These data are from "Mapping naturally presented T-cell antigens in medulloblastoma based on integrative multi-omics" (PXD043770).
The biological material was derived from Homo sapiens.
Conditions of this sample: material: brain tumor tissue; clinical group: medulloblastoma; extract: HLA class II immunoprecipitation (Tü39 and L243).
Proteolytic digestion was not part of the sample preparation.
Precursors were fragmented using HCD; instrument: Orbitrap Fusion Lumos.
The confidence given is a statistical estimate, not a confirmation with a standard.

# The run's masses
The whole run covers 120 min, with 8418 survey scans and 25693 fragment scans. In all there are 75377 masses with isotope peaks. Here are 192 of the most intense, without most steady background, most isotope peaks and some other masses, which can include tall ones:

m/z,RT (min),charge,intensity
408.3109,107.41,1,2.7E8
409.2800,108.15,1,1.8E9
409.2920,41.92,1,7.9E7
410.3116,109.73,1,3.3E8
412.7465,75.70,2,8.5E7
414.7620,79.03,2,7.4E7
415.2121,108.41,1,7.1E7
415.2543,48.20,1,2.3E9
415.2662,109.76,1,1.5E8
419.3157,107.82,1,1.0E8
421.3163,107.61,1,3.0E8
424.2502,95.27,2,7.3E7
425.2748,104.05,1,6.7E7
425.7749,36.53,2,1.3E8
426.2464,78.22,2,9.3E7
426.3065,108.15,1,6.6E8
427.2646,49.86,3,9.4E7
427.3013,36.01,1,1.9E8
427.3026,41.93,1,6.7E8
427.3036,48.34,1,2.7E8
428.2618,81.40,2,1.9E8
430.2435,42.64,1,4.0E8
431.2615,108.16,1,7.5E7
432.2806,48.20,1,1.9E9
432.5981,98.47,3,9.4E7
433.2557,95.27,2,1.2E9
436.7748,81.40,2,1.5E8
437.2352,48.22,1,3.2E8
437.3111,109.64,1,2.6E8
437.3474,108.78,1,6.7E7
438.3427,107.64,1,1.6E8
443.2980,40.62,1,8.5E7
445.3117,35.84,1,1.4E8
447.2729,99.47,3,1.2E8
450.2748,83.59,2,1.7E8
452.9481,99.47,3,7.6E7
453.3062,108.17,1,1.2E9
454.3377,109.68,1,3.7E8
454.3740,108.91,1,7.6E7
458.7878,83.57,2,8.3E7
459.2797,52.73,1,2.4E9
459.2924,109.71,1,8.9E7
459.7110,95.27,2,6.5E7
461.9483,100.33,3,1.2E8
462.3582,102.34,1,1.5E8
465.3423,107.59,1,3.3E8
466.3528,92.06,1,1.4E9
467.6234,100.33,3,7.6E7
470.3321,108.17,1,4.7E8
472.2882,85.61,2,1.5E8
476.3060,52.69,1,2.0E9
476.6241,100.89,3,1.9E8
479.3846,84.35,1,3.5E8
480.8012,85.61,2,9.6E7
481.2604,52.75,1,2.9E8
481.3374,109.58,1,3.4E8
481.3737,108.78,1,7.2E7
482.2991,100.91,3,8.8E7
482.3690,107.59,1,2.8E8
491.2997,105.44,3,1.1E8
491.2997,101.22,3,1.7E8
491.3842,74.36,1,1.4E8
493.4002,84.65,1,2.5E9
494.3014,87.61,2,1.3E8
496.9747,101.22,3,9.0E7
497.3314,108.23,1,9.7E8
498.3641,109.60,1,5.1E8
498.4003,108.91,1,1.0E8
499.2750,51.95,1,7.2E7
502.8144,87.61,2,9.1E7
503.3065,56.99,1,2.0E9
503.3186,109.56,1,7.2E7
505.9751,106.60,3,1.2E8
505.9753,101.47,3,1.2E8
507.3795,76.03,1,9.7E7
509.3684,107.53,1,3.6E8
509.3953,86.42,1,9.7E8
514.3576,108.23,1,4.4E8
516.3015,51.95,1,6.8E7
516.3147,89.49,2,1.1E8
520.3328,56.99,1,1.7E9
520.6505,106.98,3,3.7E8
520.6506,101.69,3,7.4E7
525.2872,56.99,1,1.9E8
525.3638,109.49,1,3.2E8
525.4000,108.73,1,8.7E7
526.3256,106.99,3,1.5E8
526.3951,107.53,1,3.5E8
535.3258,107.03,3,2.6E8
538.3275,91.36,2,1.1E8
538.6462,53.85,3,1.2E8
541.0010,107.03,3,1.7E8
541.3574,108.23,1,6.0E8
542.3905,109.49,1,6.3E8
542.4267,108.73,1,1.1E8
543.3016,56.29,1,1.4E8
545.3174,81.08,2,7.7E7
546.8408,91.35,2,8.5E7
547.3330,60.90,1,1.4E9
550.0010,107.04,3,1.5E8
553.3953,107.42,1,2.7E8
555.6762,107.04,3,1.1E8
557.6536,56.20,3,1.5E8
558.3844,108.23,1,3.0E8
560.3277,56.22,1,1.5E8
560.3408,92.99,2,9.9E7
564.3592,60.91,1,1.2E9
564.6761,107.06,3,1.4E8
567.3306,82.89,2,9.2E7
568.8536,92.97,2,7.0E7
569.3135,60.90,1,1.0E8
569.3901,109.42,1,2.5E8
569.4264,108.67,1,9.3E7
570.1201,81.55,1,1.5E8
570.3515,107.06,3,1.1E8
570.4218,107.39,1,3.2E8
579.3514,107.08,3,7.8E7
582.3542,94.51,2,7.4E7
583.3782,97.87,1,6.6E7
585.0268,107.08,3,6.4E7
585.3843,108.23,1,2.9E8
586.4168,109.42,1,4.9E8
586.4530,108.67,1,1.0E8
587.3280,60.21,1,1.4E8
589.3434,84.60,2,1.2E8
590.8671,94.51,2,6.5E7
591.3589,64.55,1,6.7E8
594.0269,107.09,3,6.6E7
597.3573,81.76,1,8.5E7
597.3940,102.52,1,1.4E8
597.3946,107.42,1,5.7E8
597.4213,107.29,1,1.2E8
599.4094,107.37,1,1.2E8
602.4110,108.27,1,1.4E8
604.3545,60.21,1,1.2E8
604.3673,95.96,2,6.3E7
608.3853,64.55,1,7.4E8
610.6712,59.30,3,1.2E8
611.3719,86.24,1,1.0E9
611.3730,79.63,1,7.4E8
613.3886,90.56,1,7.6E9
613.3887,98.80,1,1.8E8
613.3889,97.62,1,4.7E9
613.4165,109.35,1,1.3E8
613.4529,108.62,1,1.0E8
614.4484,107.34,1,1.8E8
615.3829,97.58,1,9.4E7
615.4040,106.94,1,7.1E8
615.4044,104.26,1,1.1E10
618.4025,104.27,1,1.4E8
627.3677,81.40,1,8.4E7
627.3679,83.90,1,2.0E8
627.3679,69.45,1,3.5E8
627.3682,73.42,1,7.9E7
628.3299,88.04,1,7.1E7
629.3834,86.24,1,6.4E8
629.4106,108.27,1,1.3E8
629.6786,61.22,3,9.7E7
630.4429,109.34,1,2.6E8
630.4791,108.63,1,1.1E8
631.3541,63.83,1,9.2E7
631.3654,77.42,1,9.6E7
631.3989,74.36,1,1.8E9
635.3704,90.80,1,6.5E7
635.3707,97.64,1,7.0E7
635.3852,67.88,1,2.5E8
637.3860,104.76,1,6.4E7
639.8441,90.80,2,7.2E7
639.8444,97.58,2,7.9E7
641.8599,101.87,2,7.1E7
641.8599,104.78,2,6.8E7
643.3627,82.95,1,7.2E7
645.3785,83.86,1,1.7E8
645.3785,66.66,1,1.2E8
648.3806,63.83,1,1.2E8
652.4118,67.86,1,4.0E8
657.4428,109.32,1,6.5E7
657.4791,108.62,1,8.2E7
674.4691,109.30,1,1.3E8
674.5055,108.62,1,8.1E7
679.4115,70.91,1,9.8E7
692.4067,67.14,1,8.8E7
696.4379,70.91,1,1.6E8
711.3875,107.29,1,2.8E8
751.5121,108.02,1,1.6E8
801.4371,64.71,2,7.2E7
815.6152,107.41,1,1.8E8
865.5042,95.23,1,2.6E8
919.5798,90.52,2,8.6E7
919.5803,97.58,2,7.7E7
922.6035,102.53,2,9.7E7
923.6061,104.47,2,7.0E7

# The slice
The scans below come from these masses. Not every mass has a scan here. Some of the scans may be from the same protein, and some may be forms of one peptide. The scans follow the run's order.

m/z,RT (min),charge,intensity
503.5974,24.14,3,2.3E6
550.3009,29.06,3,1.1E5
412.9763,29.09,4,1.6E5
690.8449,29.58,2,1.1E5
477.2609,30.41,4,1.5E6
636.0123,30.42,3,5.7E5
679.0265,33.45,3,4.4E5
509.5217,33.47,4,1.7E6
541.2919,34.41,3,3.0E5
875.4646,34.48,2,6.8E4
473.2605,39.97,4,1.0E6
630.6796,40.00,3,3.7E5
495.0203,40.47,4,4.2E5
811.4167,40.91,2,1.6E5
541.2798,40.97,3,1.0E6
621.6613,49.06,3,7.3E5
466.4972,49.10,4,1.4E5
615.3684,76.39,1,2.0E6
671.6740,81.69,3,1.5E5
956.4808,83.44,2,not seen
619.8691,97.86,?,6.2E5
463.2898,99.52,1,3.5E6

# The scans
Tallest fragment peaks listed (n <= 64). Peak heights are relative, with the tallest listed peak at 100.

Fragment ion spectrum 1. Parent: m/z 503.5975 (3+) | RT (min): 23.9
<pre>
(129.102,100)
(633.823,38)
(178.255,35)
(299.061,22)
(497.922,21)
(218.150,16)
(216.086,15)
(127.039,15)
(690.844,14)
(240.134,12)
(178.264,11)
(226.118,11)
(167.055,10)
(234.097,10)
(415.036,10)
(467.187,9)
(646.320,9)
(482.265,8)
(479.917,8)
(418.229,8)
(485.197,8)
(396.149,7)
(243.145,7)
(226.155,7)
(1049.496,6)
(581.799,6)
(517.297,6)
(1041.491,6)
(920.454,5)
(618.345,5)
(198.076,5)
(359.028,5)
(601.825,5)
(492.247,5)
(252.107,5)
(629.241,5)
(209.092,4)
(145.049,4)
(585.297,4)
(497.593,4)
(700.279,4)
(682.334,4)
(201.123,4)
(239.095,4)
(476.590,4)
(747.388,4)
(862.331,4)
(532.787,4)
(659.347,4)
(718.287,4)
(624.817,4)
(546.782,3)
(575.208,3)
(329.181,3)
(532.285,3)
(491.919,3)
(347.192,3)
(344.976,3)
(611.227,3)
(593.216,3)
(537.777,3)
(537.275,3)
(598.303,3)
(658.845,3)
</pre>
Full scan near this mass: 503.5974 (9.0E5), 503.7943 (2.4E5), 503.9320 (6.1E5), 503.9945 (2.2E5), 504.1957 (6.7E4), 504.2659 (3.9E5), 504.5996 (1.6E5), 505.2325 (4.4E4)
Suggested sequence: KNPKFM[Oxidation]ETVAEKA
Confidence: high
Next best: none
From: Clusterin (CLU, P10909)
Peak assignments: 201.123 = y2-NH3; 218.150 = y2; 226.118 = b2-NH3; 243.145 = b2; 329.181 = y3-H2O; 347.192 = y3; 418.229 = y4; 482.265 = precursor-CH4SO^3; 497.593 = precursor-H2O^3; 497.922 = precursor-NH3^3; 517.297 = y5; 537.275 = b9-H2O^2; 537.777 = b9-H2O^2+i; 581.799 = b10^2; 585.297 = y10^2; 601.825 = y11-CH4SO^2; 618.345 = y6; 624.817 = y11-H2O^2; 633.823 = y11^2; 646.320 = b11^2; 658.845 = y12-CH4SO^2; 659.347 = y12-CH4SO^2+i; 682.334 = y12-NH3^2; 690.844 = y12^2; 747.388 = y7; 1041.491 = y9

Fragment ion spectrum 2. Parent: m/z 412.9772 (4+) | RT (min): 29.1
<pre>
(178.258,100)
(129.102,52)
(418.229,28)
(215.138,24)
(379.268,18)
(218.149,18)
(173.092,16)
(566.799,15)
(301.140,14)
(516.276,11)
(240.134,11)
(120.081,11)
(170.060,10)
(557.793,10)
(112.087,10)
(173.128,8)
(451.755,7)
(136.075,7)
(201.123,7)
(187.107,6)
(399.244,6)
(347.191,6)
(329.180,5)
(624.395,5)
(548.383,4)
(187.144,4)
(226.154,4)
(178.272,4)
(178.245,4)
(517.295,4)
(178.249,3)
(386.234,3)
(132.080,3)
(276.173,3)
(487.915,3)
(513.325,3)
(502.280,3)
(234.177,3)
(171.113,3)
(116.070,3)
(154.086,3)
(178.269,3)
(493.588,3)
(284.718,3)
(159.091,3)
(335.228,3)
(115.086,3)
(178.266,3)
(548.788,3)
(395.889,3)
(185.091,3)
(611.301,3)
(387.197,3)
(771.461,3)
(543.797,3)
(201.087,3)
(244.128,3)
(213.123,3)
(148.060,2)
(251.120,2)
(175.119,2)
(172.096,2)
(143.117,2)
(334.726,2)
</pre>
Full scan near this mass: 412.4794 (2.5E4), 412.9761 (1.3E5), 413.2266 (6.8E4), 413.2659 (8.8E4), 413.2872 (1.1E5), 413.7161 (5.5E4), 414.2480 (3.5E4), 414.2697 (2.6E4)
Compared with scan 1, the neutral mass is about 140.11 Da heavier. The peaks in common include that scan's y2, y3, y4 and y5.
Suggested sequence: RKNPKFMETVAEKA
Confidence: high
Next best: none
From: Clusterin (CLU, P10909)
Peak assignments: 112.087 = R-NH3 immonium; 120.081 = F immonium; 201.123 = y2-NH3; 218.149 = y2; 329.180 = y3-H2O; 347.191 = y3; 386.234 = b6^2; 399.244 = b3; 418.229 = y4; 451.755 = b7^2; 516.276 = b8^2; 517.295 = y5; 557.793 = b9-H2O^2; 566.799 = b9^2; 624.395 = b5; 771.461 = b6

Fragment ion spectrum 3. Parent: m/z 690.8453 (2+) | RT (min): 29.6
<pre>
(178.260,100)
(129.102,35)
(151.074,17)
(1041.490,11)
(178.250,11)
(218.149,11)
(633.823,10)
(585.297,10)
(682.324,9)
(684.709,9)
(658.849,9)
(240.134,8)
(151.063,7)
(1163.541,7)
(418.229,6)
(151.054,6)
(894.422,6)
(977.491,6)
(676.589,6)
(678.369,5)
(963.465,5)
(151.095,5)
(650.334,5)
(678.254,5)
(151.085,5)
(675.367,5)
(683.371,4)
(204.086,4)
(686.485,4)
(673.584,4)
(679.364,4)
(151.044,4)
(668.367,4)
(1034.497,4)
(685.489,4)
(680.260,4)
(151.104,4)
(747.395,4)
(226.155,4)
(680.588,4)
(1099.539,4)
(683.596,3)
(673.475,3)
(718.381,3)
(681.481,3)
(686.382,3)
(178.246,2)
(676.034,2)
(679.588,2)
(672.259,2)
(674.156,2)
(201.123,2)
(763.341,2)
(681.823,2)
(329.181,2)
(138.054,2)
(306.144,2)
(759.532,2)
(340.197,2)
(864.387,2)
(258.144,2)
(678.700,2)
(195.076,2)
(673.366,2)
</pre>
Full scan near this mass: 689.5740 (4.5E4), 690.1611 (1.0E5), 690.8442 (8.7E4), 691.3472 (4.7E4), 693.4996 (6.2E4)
Against scan 1, this peptide measures about 128.09 Da lighter. The peaks in common include scan 1's y2, y4, y7, y9, y10^2 and y11^2.
Suggested sequence: NPKFM[Oxidation]ETVAEKA
Confidence: high
Next best: none
From: Clusterin (CLU, P10909)
Peak assignments: 195.076 = b2-NH3; 201.123 = y2-NH3; 218.149 = y2; 329.181 = y3-H2O; 340.197 = b3; 418.229 = y4; 585.297 = y10^2; 633.823 = y11^2; 658.849 = precursor-CH4SO^2; 682.324 = precursor-NH3^2; 747.395 = y7; 763.341 = b6; 864.387 = b7; 894.422 = y8; 963.465 = b8; 977.491 = y9-CH4SO; 1034.497 = b9; 1041.490 = y9; 1099.539 = b10-CH4SO; 1163.541 = b10

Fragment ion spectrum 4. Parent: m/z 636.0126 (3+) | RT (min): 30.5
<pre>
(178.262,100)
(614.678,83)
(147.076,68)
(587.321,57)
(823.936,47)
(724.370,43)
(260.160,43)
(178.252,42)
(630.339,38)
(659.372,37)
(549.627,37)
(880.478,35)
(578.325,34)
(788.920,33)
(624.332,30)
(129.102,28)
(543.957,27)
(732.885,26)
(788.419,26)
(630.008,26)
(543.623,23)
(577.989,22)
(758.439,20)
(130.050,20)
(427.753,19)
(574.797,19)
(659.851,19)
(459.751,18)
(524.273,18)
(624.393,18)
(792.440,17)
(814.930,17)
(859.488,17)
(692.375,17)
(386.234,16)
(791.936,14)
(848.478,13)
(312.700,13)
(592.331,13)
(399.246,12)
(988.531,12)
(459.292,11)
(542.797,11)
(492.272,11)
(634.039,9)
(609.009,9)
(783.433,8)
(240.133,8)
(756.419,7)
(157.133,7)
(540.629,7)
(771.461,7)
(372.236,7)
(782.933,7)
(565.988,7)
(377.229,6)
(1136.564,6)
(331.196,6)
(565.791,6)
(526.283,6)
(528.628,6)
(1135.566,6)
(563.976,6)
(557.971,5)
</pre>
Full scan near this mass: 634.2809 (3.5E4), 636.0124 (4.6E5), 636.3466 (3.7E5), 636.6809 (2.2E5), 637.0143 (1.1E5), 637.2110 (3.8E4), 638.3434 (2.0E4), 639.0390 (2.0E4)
Against scan 2, the neutral mass is about 257.14 Da heavier. Recurring here: scan 2's b3, b5, b6 and b6^2.
Suggested sequence: RKNPKFM[Oxidation]ETVAEKALQ
Confidence: high
Next best: none
From: Clusterin (CLU, P10909)
Peak assignments: 130.050 = y1-NH3; 147.076 = y1; 260.160 = y2; 312.700 = b5^2; 331.196 = y3; 377.229 = b6-H2O^2; 386.234 = b6^2; 399.246 = b3; 459.292 = y4; 459.751 = b7^2; 524.273 = b8^2; 565.791 = b9-H2O^2; 574.797 = b9^2; 614.678 = precursor-CH4SO^3; 624.332 = b10^2; 624.393 = b5; 630.008 = precursor-H2O^3; 630.339 = precursor-NH3^3; 659.372 = y6; 659.851 = b11^2; 724.370 = b12^2; 758.439 = y7; 771.461 = b6; 788.419 = b13^2; 788.920 = b13^2+i; 814.930 = b14-H2O^2; 823.936 = b14^2; 859.488 = y8; 880.478 = b15^2; 988.531 = y9; 1135.566 = y10; 1136.564 = y10+i

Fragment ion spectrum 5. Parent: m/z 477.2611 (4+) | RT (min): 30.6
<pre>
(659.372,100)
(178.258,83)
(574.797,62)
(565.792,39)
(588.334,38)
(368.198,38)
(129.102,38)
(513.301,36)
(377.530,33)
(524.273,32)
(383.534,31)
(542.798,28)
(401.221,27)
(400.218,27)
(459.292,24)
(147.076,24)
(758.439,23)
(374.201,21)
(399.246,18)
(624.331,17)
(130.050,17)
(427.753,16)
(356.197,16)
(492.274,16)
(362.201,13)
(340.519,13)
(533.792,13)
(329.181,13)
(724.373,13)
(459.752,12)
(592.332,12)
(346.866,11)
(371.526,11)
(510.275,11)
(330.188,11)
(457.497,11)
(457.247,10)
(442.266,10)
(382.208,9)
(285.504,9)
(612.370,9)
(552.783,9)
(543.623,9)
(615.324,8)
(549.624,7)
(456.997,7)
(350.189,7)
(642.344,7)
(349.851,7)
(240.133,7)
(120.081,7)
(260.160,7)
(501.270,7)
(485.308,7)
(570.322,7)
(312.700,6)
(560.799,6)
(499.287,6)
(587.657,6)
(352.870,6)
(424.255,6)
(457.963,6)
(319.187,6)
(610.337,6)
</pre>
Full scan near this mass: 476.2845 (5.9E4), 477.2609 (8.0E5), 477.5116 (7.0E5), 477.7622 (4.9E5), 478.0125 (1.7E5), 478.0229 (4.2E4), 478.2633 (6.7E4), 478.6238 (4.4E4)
The same neutral mass as scan 4, in a different charge state and at about the same time. Shared peaks include scan 4's b9^2, b10^2, b12^2, y1, y2, y4, y6 and y7.
Suggested sequence: RKNPKFM[Oxidation]ETVAEKALQ
Confidence: high
Next best: none
From: Clusterin (CLU, P10909)
Peak assignments: 120.081 = F immonium; 130.050 = y1-NH3; 147.076 = y1; 260.160 = y2; 312.700 = b5^2; 329.181 = AEK internal; 330.188 = y6^2; 349.851 = b8^3; 383.534 = b9^3; 399.246 = b3; 400.218 = AEKA internal; 442.266 = y4-NH3; 459.292 = y4; 459.752 = b7^2; 524.273 = b8^2; 549.624 = b14^3; 565.792 = b9-H2O^2; 570.322 = y5-H2O; 574.797 = b9^2; 588.334 = y5; 615.324 = b10-H2O^2; 624.331 = b10^2; 642.344 = y6-NH3; 659.372 = y6; 724.373 = b12^2; 758.439 = y7

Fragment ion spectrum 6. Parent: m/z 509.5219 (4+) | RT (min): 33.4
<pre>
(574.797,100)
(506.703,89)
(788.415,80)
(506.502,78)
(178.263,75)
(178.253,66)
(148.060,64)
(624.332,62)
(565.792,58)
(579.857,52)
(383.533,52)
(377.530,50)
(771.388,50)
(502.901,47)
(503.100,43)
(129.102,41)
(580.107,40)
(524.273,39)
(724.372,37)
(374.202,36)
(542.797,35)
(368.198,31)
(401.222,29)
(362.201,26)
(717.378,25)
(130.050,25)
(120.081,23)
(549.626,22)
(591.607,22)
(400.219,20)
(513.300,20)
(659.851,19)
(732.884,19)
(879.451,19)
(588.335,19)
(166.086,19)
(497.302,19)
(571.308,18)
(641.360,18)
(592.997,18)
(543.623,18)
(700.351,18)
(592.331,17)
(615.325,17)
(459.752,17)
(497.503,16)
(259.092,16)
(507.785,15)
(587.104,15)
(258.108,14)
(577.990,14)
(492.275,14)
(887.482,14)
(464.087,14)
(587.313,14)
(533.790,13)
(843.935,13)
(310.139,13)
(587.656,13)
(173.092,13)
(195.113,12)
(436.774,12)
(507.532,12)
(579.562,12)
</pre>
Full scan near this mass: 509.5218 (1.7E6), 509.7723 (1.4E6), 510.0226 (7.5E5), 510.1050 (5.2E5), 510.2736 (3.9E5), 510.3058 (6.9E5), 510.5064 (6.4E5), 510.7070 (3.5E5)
Compared with scan 4, this peptide measures about 129.04 Da heavier. The peaks in common include that scan's b7^2, b8^2, b9^2, b10^2, b11^2 and b12^2. Shifted by that mass: scan 4's y4 to 588.335 (y5 here), y6 to 788.415 (y7 here), y7 to 887.482 (y8 here).
Suggested sequence: RKNPKFM[Oxidation]ETVAEKALQE
Confidence: high
Next best: none
From: Clusterin (CLU, P10909)
Peak assignments: 120.081 = F immonium; 130.050 = y1-H2O; 148.060 = y1; 258.108 = y2-H2O; 259.092 = y2-NH3; 383.533 = b9^3; 400.219 = AEKA internal; 459.752 = b7^2; 524.273 = b8^2; 549.626 = b14^3; 565.792 = b9-H2O^2; 571.308 = y5-NH3; 574.797 = b9^2; 588.335 = y5; 615.325 = b10-H2O^2; 624.332 = b10^2; 659.851 = b11^2; 700.351 = y6-NH3; 717.378 = y6; 724.372 = b12^2; 771.388 = y7-NH3; 788.415 = y7; 887.482 = y8

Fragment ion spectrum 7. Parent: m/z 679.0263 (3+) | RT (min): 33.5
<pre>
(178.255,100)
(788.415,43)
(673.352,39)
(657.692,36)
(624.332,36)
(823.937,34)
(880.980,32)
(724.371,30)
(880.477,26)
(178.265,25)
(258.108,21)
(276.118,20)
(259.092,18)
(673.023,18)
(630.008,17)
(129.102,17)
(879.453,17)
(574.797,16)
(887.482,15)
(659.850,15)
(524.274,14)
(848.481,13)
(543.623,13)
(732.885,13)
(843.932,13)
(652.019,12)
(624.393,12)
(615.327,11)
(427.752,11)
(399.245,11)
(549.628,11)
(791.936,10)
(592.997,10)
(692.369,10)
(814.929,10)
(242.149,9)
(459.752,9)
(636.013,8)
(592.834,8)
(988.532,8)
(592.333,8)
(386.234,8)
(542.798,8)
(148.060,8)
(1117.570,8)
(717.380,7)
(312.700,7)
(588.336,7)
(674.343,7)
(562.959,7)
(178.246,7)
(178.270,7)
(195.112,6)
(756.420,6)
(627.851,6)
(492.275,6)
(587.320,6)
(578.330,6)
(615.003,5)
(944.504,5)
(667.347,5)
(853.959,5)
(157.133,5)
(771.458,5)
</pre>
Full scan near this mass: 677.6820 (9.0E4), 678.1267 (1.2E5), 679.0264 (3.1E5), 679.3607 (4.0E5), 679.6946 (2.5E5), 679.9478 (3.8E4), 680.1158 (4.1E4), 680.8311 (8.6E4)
The same neutral mass as scan 6, in a different charge state and at about the same time. Recurring here: scan 6's b10^2, b11^2, b12^2, y1, y5, y6, y7 and y8.
Suggested sequence: RKNPKFM[Oxidation]ETVAEKALQE
Confidence: high
Next best: none
From: Clusterin (CLU, P10909)
Peak assignments: 148.060 = y1; 242.149 = LQ internal; 258.108 = y2-H2O; 259.092 = y2-NH3; 276.118 = y2; 312.700 = b5^2; 386.234 = b6^2; 399.245 = b3; 459.752 = b7^2; 524.274 = b8^2; 574.797 = b9^2; 588.336 = y5; 615.327 = b10-H2O^2; 624.332 = b10^2; 624.393 = b5; 657.692 = precursor-CH4SO^3; 659.850 = b11^2; 673.023 = precursor-H2O^3; 673.352 = precursor-NH3^3; 717.380 = y6; 724.371 = b12^2; 771.458 = b6; 788.415 = y7; 814.929 = b14-H2O^2; 823.937 = b14^2; 880.477 = b15^2; 880.980 = b15^2+i; 887.482 = y8; 944.504 = b16^2; 988.532 = y9; 1117.570 = y10

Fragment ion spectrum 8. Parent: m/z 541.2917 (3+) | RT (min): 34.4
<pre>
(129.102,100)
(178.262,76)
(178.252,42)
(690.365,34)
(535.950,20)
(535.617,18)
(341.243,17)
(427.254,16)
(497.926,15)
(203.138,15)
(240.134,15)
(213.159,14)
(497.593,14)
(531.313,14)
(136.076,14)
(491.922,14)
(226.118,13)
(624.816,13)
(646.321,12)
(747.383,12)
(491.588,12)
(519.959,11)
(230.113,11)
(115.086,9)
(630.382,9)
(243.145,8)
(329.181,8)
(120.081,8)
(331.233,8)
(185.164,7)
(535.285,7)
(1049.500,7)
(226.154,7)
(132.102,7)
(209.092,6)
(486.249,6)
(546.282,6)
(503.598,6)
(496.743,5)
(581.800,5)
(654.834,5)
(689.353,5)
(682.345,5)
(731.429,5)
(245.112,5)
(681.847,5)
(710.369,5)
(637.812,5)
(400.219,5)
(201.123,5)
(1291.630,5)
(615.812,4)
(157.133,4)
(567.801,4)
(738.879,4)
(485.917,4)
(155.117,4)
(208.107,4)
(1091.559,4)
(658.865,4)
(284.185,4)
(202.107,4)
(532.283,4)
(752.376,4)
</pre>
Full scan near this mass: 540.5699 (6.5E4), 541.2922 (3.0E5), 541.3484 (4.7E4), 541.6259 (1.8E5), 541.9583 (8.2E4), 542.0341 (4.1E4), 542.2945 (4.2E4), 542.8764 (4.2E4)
Relative to scan 1, the neutral mass is about 113.08 Da heavier. Recurring here: that scan's b2, b10^2 and b11^2. Moved by the same mass, divided by the ion's charge: scan 1's y2 to 331.233 (y3 here), y4 to 531.313 (y5 here), y5 to 630.382 (y6 here), y6 to 731.429 (y7 here), y11^2 to 690.365 (y12^2 here).
Suggested sequence: KNPKFM[Oxidation]ETVAEKAL
Confidence: high
Next best: none
From: Clusterin (CLU, P10909)
Peak assignments: 120.081 = F immonium; 132.102 = y1; 203.138 = y2; 226.118 = b2-NH3; 243.145 = b2; 329.181 = AEK internal; 331.233 = y3; 400.219 = AEKA internal; 496.743 = b8^2; 519.959 = precursor-CH4SO^3; 531.313 = y5; 535.285 = precursor-H2O^3; 535.617 = precursor-NH3^3; 535.950 = precursor-NH3^3+i; 546.282 = b9^2; 581.800 = b10^2; 630.382 = y6; 637.812 = b11-NH3^2; 646.321 = b11^2; 681.847 = y12-NH3^2; 682.345 = y12-NH3^2+i; 690.365 = y12^2; 710.369 = b12^2; 731.429 = y7; 738.879 = y13-NH3^2; 747.383 = y13^2; 1091.559 = b9; 1291.630 = b11

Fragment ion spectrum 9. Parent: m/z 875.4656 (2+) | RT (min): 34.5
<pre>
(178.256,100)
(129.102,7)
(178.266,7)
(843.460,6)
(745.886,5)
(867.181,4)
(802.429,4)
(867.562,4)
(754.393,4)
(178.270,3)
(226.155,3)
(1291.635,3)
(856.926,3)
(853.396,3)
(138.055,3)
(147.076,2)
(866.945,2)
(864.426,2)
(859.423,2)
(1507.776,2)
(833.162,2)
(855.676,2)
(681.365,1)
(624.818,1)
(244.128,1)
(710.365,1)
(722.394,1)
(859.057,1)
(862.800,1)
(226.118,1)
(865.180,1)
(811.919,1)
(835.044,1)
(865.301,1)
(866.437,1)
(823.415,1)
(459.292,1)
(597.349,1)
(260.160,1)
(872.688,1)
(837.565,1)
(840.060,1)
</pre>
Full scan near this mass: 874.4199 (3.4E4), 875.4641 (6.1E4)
Against scan 8, this peptide measures about 128.06 Da heavier. Recurring here: scan 8's b11 and b12^2. Shifted by that mass, divided by the ion's charge: that scan's y1 to 260.160 (y2 here), y3 to 459.292 (y4 here), y12^2 to 754.393 (y13^2 here).
Suggested sequence: KNPKFM[Oxidation]ETVAEKALQ
Confidence: fairly high
Next best: none
From: Clusterin (CLU, P10909)
Peak assignments: 147.076 = y1; 226.118 = b2-NH3; 260.160 = y2; 459.292 = y4; 597.349 = b5-H2O; 710.365 = b12^2; 722.394 = y13-CH4SO^2; 745.886 = b13^2; 754.393 = y13^2; 802.429 = b14^2; 843.460 = precursor-CH4SO^2; 866.945 = precursor-NH3^2; 1291.635 = b11; 1507.776 = y13

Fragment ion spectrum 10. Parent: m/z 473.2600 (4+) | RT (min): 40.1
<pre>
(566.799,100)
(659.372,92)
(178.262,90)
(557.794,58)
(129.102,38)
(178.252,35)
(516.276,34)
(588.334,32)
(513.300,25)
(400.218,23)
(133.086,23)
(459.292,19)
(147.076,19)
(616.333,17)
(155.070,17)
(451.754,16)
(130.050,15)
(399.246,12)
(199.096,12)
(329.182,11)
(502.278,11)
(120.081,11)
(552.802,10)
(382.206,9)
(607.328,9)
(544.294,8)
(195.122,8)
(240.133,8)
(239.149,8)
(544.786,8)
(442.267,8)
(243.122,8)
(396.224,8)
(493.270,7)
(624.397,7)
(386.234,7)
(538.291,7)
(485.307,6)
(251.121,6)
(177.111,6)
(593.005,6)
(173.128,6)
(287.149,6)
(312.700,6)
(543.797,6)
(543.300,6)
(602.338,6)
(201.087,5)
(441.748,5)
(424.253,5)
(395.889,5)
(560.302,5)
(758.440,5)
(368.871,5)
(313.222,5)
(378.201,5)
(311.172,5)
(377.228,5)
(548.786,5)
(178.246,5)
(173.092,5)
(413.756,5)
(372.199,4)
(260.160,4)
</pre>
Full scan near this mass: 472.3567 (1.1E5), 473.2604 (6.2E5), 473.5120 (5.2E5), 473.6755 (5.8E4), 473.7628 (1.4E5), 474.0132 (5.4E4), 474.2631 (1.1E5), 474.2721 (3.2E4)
Compared with scan 5, this peptide measures about 16.00 Da lighter. The peaks in common include that scan's b3, b5^2, y1, y2, y4, y5, y6 and y7. Shifted by that mass, divided by the ion's charge: that scan's b7^2 to 451.754, b8^2 to 516.276, b9^2 to 566.799, b9^3 to 378.201, b10^2 to 616.333.
Suggested sequence: RKNPKFMETVAEKALQ
Confidence: high
Next best: none
From: Clusterin (CLU, P10909)
Peak assignments: 120.081 = F immonium; 130.050 = y1-NH3; 147.076 = y1; 173.092 = AE-CO internal; 201.087 = AE internal; 260.160 = y2; 311.172 = AEK-H2O internal; 312.700 = b5^2; 313.222 = KAL internal; 329.182 = AEK internal; 377.228 = b6-H2O^2; 378.201 = b9^3; 386.234 = b6^2; 399.246 = b3; 400.218 = AEKA internal; 442.267 = y4-NH3; 451.754 = b7^2; 459.292 = y4; 516.276 = b8^2; 544.294 = b14^3; 557.794 = b9-H2O^2; 566.799 = b9^2; 588.334 = y5; 607.328 = b10-H2O^2; 616.333 = b10^2; 624.397 = b5; 659.372 = y6; 758.440 = y7

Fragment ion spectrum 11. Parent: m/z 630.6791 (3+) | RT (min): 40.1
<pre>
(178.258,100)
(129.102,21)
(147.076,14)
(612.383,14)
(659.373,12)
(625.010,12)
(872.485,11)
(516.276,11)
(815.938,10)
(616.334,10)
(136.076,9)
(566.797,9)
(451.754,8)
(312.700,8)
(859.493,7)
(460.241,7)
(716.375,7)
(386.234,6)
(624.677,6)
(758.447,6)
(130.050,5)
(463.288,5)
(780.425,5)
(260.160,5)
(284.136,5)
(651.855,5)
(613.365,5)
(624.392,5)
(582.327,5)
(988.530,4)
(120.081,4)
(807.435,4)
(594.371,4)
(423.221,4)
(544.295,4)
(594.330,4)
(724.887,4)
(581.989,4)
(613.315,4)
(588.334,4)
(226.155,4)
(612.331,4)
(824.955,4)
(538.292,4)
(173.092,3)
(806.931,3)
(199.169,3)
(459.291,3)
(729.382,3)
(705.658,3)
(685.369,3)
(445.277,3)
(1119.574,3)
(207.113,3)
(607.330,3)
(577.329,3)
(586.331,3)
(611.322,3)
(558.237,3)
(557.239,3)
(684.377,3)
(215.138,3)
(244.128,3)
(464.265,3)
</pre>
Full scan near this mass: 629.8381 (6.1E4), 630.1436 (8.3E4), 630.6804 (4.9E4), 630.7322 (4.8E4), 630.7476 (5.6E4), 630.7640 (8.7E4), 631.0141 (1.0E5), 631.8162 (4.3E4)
The same neutral mass as scan 10, at another charge and at about the same time. Shared peaks include that scan's b9^2, b10^2, y1, y2, y4, y5, y6 and y7.
Suggested sequence: RKNPKFMETVAEKALQ
Confidence: high
Next best: none
From: Clusterin (CLU, P10909)
Peak assignments: 120.081 = F immonium; 130.050 = y1-NH3; 147.076 = y1; 226.155 = PK internal; 260.160 = y2; 312.700 = b5^2; 386.234 = b6^2; 451.754 = b7^2; 459.291 = y4; 516.276 = b8^2; 566.797 = b9^2; 588.334 = y5; 607.330 = b10-H2O^2; 616.334 = b10^2; 624.392 = b5; 624.677 = precursor-H2O^3; 625.010 = precursor-NH3^3; 651.855 = b11^2; 659.373 = y6; 716.375 = b12^2; 758.447 = y7; 780.425 = b13^2; 806.931 = b14-H2O^2; 807.435 = b14-NH3^2; 815.938 = b14^2; 859.493 = y8; 872.485 = b15^2; 988.530 = y9; 1119.574 = y10

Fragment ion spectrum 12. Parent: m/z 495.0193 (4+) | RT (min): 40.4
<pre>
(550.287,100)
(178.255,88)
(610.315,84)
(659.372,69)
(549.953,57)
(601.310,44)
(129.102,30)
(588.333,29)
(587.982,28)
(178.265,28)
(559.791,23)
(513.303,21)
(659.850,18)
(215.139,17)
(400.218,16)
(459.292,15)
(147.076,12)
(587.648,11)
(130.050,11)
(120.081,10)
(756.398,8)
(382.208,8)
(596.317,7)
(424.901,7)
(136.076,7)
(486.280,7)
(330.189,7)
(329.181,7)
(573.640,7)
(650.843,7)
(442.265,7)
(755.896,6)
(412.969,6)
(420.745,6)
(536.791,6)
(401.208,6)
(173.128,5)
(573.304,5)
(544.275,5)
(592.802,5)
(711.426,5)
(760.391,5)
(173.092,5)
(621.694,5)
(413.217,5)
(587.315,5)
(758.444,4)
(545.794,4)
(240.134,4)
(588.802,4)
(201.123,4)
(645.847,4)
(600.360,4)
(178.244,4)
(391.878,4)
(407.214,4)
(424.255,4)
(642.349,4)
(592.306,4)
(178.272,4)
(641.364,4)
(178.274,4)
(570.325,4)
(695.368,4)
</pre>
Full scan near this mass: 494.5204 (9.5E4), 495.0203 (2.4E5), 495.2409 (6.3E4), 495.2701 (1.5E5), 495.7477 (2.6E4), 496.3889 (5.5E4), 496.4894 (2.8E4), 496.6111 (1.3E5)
Relative to scan 11, the neutral mass is about 87.03 Da heavier. Shared peaks include scan 11's y1, y4, y5, y6 and y7. Moved by the same mass, divided by the ion's charge: that scan's b5 to 711.426 (b6 here), b8^2 to 559.791 (b9^2 here), b9^2 to 610.315 (b10^2 here), b10^2 to 659.850 (b11^2 here), b11^2 to 695.368 (b12^2 here).
Suggested sequence: SRKNPKFMETVAEKALQ
Confidence: high
Next best: none
From: Clusterin (CLU, P10909)
Peak assignments: 120.081 = F immonium; 130.050 = y1-NH3; 147.076 = y1; 173.128 = TV-CO internal; 201.123 = TV internal; 329.181 = AEK internal; 330.189 = y6^2; 400.218 = AEKA internal; 407.214 = b10^3; 420.745 = b7-H2O^2; 442.265 = y4-NH3; 459.292 = y4; 486.280 = b4; 559.791 = b9^2; 570.325 = y5-H2O; 573.304 = b15^3; 573.640 = b15^3+i; 588.333 = y5; 601.310 = b10-H2O^2; 610.315 = b10^2; 641.364 = y6-H2O; 642.349 = y6-NH3; 650.843 = b11-H2O^2; 659.372 = y6; 659.850 = b11^2; 695.368 = b12^2; 711.426 = b6; 758.444 = y7

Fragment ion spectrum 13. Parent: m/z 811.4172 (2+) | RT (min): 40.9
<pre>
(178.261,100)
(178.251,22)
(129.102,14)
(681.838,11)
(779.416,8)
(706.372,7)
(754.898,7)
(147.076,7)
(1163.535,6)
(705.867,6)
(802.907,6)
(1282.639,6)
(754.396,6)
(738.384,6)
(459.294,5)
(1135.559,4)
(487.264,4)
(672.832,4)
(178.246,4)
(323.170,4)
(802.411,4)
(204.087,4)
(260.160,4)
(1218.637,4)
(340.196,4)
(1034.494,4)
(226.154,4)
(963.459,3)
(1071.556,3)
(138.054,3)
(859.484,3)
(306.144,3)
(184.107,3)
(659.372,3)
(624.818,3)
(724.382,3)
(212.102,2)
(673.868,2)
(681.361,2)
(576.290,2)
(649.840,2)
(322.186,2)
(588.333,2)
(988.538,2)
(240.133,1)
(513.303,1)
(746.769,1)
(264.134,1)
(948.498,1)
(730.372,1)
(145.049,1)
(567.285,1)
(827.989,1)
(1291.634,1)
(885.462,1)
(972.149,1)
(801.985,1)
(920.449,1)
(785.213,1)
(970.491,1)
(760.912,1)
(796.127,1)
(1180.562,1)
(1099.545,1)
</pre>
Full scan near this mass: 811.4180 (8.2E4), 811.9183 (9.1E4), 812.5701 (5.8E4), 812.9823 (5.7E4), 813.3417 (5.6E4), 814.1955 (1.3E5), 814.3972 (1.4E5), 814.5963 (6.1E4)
Against scan 9, the neutral mass is about 128.10 Da lighter. Shared peaks include scan 9's y1, y2, y4 and y13^2. Shifted by that mass, divided by the ion's charge: scan 9's b11 to 1163.535 (b10 here), b13^2 to 681.838 (b12^2 here), b14^2 to 738.384 (b13^2 here).
Suggested sequence: NPKFM[Oxidation]ETVAEKALQ
Confidence: high
Next best: none
From: Clusterin (CLU, P10909)
Peak assignments: 147.076 = y1; 184.107 = a2; 212.102 = b2; 260.160 = y2; 322.186 = b3-H2O; 323.170 = b3-NH3; 340.196 = b3; 459.294 = y4; 487.264 = b4; 588.333 = y5; 659.372 = y6; 672.832 = b12-H2O^2; 673.868 = y12-CH4SO^2; 681.838 = b12^2; 705.867 = y12^2; 706.372 = y12^2+i; 738.384 = b13^2; 754.396 = y13^2; 754.898 = y13^2+i; 779.416 = precursor-CH4SO^2; 802.411 = precursor-H2O^2; 802.907 = precursor-NH3^2; 859.484 = y8; 963.459 = b8; 970.491 = b9-CH4SO; 988.538 = y9; 1034.494 = b9; 1099.545 = b10-CH4SO; 1135.559 = y10; 1163.535 = b10; 1218.637 = y11-CH4SO; 1282.639 = y11; 1291.634 = b11

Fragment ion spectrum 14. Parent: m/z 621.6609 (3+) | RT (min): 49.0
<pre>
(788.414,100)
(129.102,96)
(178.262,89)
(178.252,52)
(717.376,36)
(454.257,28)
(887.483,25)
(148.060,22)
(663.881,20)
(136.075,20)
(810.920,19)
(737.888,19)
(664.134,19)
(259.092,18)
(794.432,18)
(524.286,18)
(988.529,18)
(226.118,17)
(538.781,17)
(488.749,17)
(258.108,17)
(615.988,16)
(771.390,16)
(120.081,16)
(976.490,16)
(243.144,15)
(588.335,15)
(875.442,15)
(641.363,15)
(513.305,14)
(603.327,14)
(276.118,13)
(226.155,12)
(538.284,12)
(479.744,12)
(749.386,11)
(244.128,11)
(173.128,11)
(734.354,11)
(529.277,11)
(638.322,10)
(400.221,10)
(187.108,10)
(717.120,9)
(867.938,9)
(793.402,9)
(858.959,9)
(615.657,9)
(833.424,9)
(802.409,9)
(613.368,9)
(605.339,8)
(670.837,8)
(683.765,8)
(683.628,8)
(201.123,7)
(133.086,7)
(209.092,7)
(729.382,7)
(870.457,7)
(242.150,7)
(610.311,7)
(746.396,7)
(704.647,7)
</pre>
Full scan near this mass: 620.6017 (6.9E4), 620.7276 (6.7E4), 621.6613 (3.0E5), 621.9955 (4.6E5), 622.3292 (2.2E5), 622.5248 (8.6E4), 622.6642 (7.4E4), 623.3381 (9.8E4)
Compared with scan 7, this peptide measures about 172.10 Da lighter. Shared peaks include that scan's y1, y2, y5, y6, y7, y8 and y9. Shifted by that mass, divided by the ion's charge: scan 7's b9^2 to 488.749 (b8^2 here), b10^2 to 538.284 (b9^2 here), b12^2 to 638.322 (b11^2 here), b14^2 to 737.888 (b13^2 here), b15^2 to 794.432 (b14^2 here).
Suggested sequence: KNPKFMETVAEKALQE
Confidence: high
Next best: none
From: Clusterin (CLU, P10909)
Peak assignments: 120.081 = F immonium; 148.060 = y1; 173.128 = TV-CO internal; 201.123 = TV internal; 226.118 = b2-NH3; 226.155 = PK internal; 242.150 = LQ internal; 243.144 = b2; 258.108 = y2-H2O; 259.092 = y2-NH3; 276.118 = y2; 400.221 = AEKA internal; 479.744 = b8-H2O^2; 488.749 = b8^2; 529.277 = b9-H2O^2; 538.284 = b9^2; 588.335 = y5; 615.657 = precursor-H2O^3; 615.988 = precursor-NH3^3; 638.322 = b11^2; 717.376 = y6; 734.354 = PKFMET internal; 737.888 = b13^2; 746.396 = b6; 771.390 = y7-NH3; 788.414 = y7; 794.432 = b14^2; 802.409 = y14-NH3^2; 810.920 = y14^2; 867.938 = y15^2; 870.457 = y8-NH3; 875.442 = b7; 887.483 = y8; 976.490 = b8; 988.529 = y9

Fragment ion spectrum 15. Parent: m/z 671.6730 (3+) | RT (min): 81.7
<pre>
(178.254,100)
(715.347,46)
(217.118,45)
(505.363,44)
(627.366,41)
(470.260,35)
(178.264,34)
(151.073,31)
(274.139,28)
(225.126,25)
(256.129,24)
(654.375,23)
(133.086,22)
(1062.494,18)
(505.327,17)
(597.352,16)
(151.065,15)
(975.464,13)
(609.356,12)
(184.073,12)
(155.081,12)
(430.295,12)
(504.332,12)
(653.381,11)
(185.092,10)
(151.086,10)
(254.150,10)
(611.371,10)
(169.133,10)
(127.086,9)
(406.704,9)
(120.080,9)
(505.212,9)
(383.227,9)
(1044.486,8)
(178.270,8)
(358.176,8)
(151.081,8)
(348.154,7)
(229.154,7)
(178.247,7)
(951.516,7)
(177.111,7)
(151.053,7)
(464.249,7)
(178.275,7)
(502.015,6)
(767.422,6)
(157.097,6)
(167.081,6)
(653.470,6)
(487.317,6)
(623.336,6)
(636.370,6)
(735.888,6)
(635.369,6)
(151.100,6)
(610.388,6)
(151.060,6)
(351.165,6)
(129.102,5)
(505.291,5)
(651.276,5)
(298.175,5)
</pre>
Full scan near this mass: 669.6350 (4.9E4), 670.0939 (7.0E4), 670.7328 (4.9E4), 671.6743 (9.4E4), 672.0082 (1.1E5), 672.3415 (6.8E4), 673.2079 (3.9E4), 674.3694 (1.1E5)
Suggested sequence: M[Oxidation]PPYPLPYSPSPSLPVGPT
Confidence: fairly high
Next best: none
From: Vacuolar protein sorting-associated protein 37C (VPS37C, A5D8V6)
Peak assignments: 217.118 = y2; 254.150 = PVG internal; 256.129 = y3-H2O; 274.139 = y3; 298.175 = PSL internal; 348.154 = PYS internal; 358.176 = PPY internal; 470.260 = y5; 505.212 = b4; 715.347 = b6; 767.422 = y8; 951.516 = y10; 975.464 = b8; 1044.486 = b9-H2O; 1062.494 = b9

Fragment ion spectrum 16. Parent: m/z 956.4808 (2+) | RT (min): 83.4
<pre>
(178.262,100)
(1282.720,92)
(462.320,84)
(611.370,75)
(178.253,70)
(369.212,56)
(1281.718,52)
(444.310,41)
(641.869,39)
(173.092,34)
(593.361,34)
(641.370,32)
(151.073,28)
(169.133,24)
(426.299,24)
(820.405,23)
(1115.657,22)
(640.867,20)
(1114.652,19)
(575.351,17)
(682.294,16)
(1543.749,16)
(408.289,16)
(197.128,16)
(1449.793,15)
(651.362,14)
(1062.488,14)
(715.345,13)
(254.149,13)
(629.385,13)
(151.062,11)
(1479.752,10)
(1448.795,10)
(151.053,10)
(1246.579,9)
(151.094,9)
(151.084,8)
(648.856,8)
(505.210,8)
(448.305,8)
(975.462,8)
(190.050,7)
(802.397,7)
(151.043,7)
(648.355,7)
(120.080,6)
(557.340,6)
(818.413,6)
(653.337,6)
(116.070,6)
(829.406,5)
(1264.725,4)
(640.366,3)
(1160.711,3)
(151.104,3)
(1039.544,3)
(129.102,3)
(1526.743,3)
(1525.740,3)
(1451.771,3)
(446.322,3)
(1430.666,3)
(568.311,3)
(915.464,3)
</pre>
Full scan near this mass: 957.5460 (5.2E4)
Against scan 15, this peptide measures about 101.05 Da lighter. Recurring here: scan 15's b4, b6, b8 and b9. Shifted by that mass: that scan's y2 to 116.070 (y1 here), y3 to 173.092 (y2 here), y5 to 369.212 (y4 here).
Suggested sequence: M[Oxidation]PPYPLPYSPSPSLPVGP
Confidence: fairly high
Next best: none
From: Vacuolar protein sorting-associated protein 37C (VPS37C, A5D8V6)
Peak assignments: 116.070 = y1; 173.092 = y2; 254.149 = y3-H2O; 369.212 = y4; 505.210 = b4; 715.345 = b6; 975.462 = b8; 1062.488 = b9; 1246.579 = b11; 1430.666 = b13; 1479.752 = b14-CH4SO; 1525.740 = b14-H2O; 1526.743 = b14-H2O+i; 1543.749 = b14

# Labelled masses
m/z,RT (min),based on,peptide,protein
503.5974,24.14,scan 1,KNPKFM[Oxidation]ETVAEKA,CLU
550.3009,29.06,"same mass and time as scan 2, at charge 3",RKNPKFMETVAEKA,CLU
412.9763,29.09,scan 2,RKNPKFMETVAEKA,CLU
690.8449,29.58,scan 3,NPKFM[Oxidation]ETVAEKA,CLU
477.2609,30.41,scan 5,RKNPKFM[Oxidation]ETVAEKALQ,CLU
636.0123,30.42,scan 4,RKNPKFM[Oxidation]ETVAEKALQ,CLU
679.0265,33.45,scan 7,RKNPKFM[Oxidation]ETVAEKALQE,CLU
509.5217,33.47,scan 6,RKNPKFM[Oxidation]ETVAEKALQE,CLU
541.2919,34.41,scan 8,KNPKFM[Oxidation]ETVAEKAL,CLU
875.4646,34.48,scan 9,KNPKFM[Oxidation]ETVAEKALQ,CLU
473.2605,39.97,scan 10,RKNPKFMETVAEKALQ,CLU
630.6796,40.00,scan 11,RKNPKFMETVAEKALQ,CLU
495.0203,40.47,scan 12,SRKNPKFMETVAEKALQ,CLU
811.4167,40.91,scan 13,NPKFM[Oxidation]ETVAEKALQ,CLU
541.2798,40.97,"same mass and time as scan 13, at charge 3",NPKFM[Oxidation]ETVAEKALQ,CLU
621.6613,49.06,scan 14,KNPKFMETVAEKALQE,CLU
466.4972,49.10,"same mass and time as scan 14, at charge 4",KNPKFMETVAEKALQE,CLU
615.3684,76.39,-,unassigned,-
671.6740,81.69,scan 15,M[Oxidation]PPYPLPYSPSPSLPVGPT,VPS37C
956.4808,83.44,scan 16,M[Oxidation]PPYPLPYSPSPSLPVGP,VPS37C
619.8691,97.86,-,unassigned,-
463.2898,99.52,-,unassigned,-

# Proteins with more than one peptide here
- Scans 1, 2, 3, 4, 5, 6, 7, 8, 9, 10, 11, 12, 13 and 14: 10 peptides of Clusterin (CLU, P10909). These scans cover residues 424-441 of its 449 residues.
- Scans 15 and 16: 2 peptides of Vacuolar protein sorting-associated protein 37C (VPS37C, A5D8V6). These scans cover residues 200-218 of its 355 residues.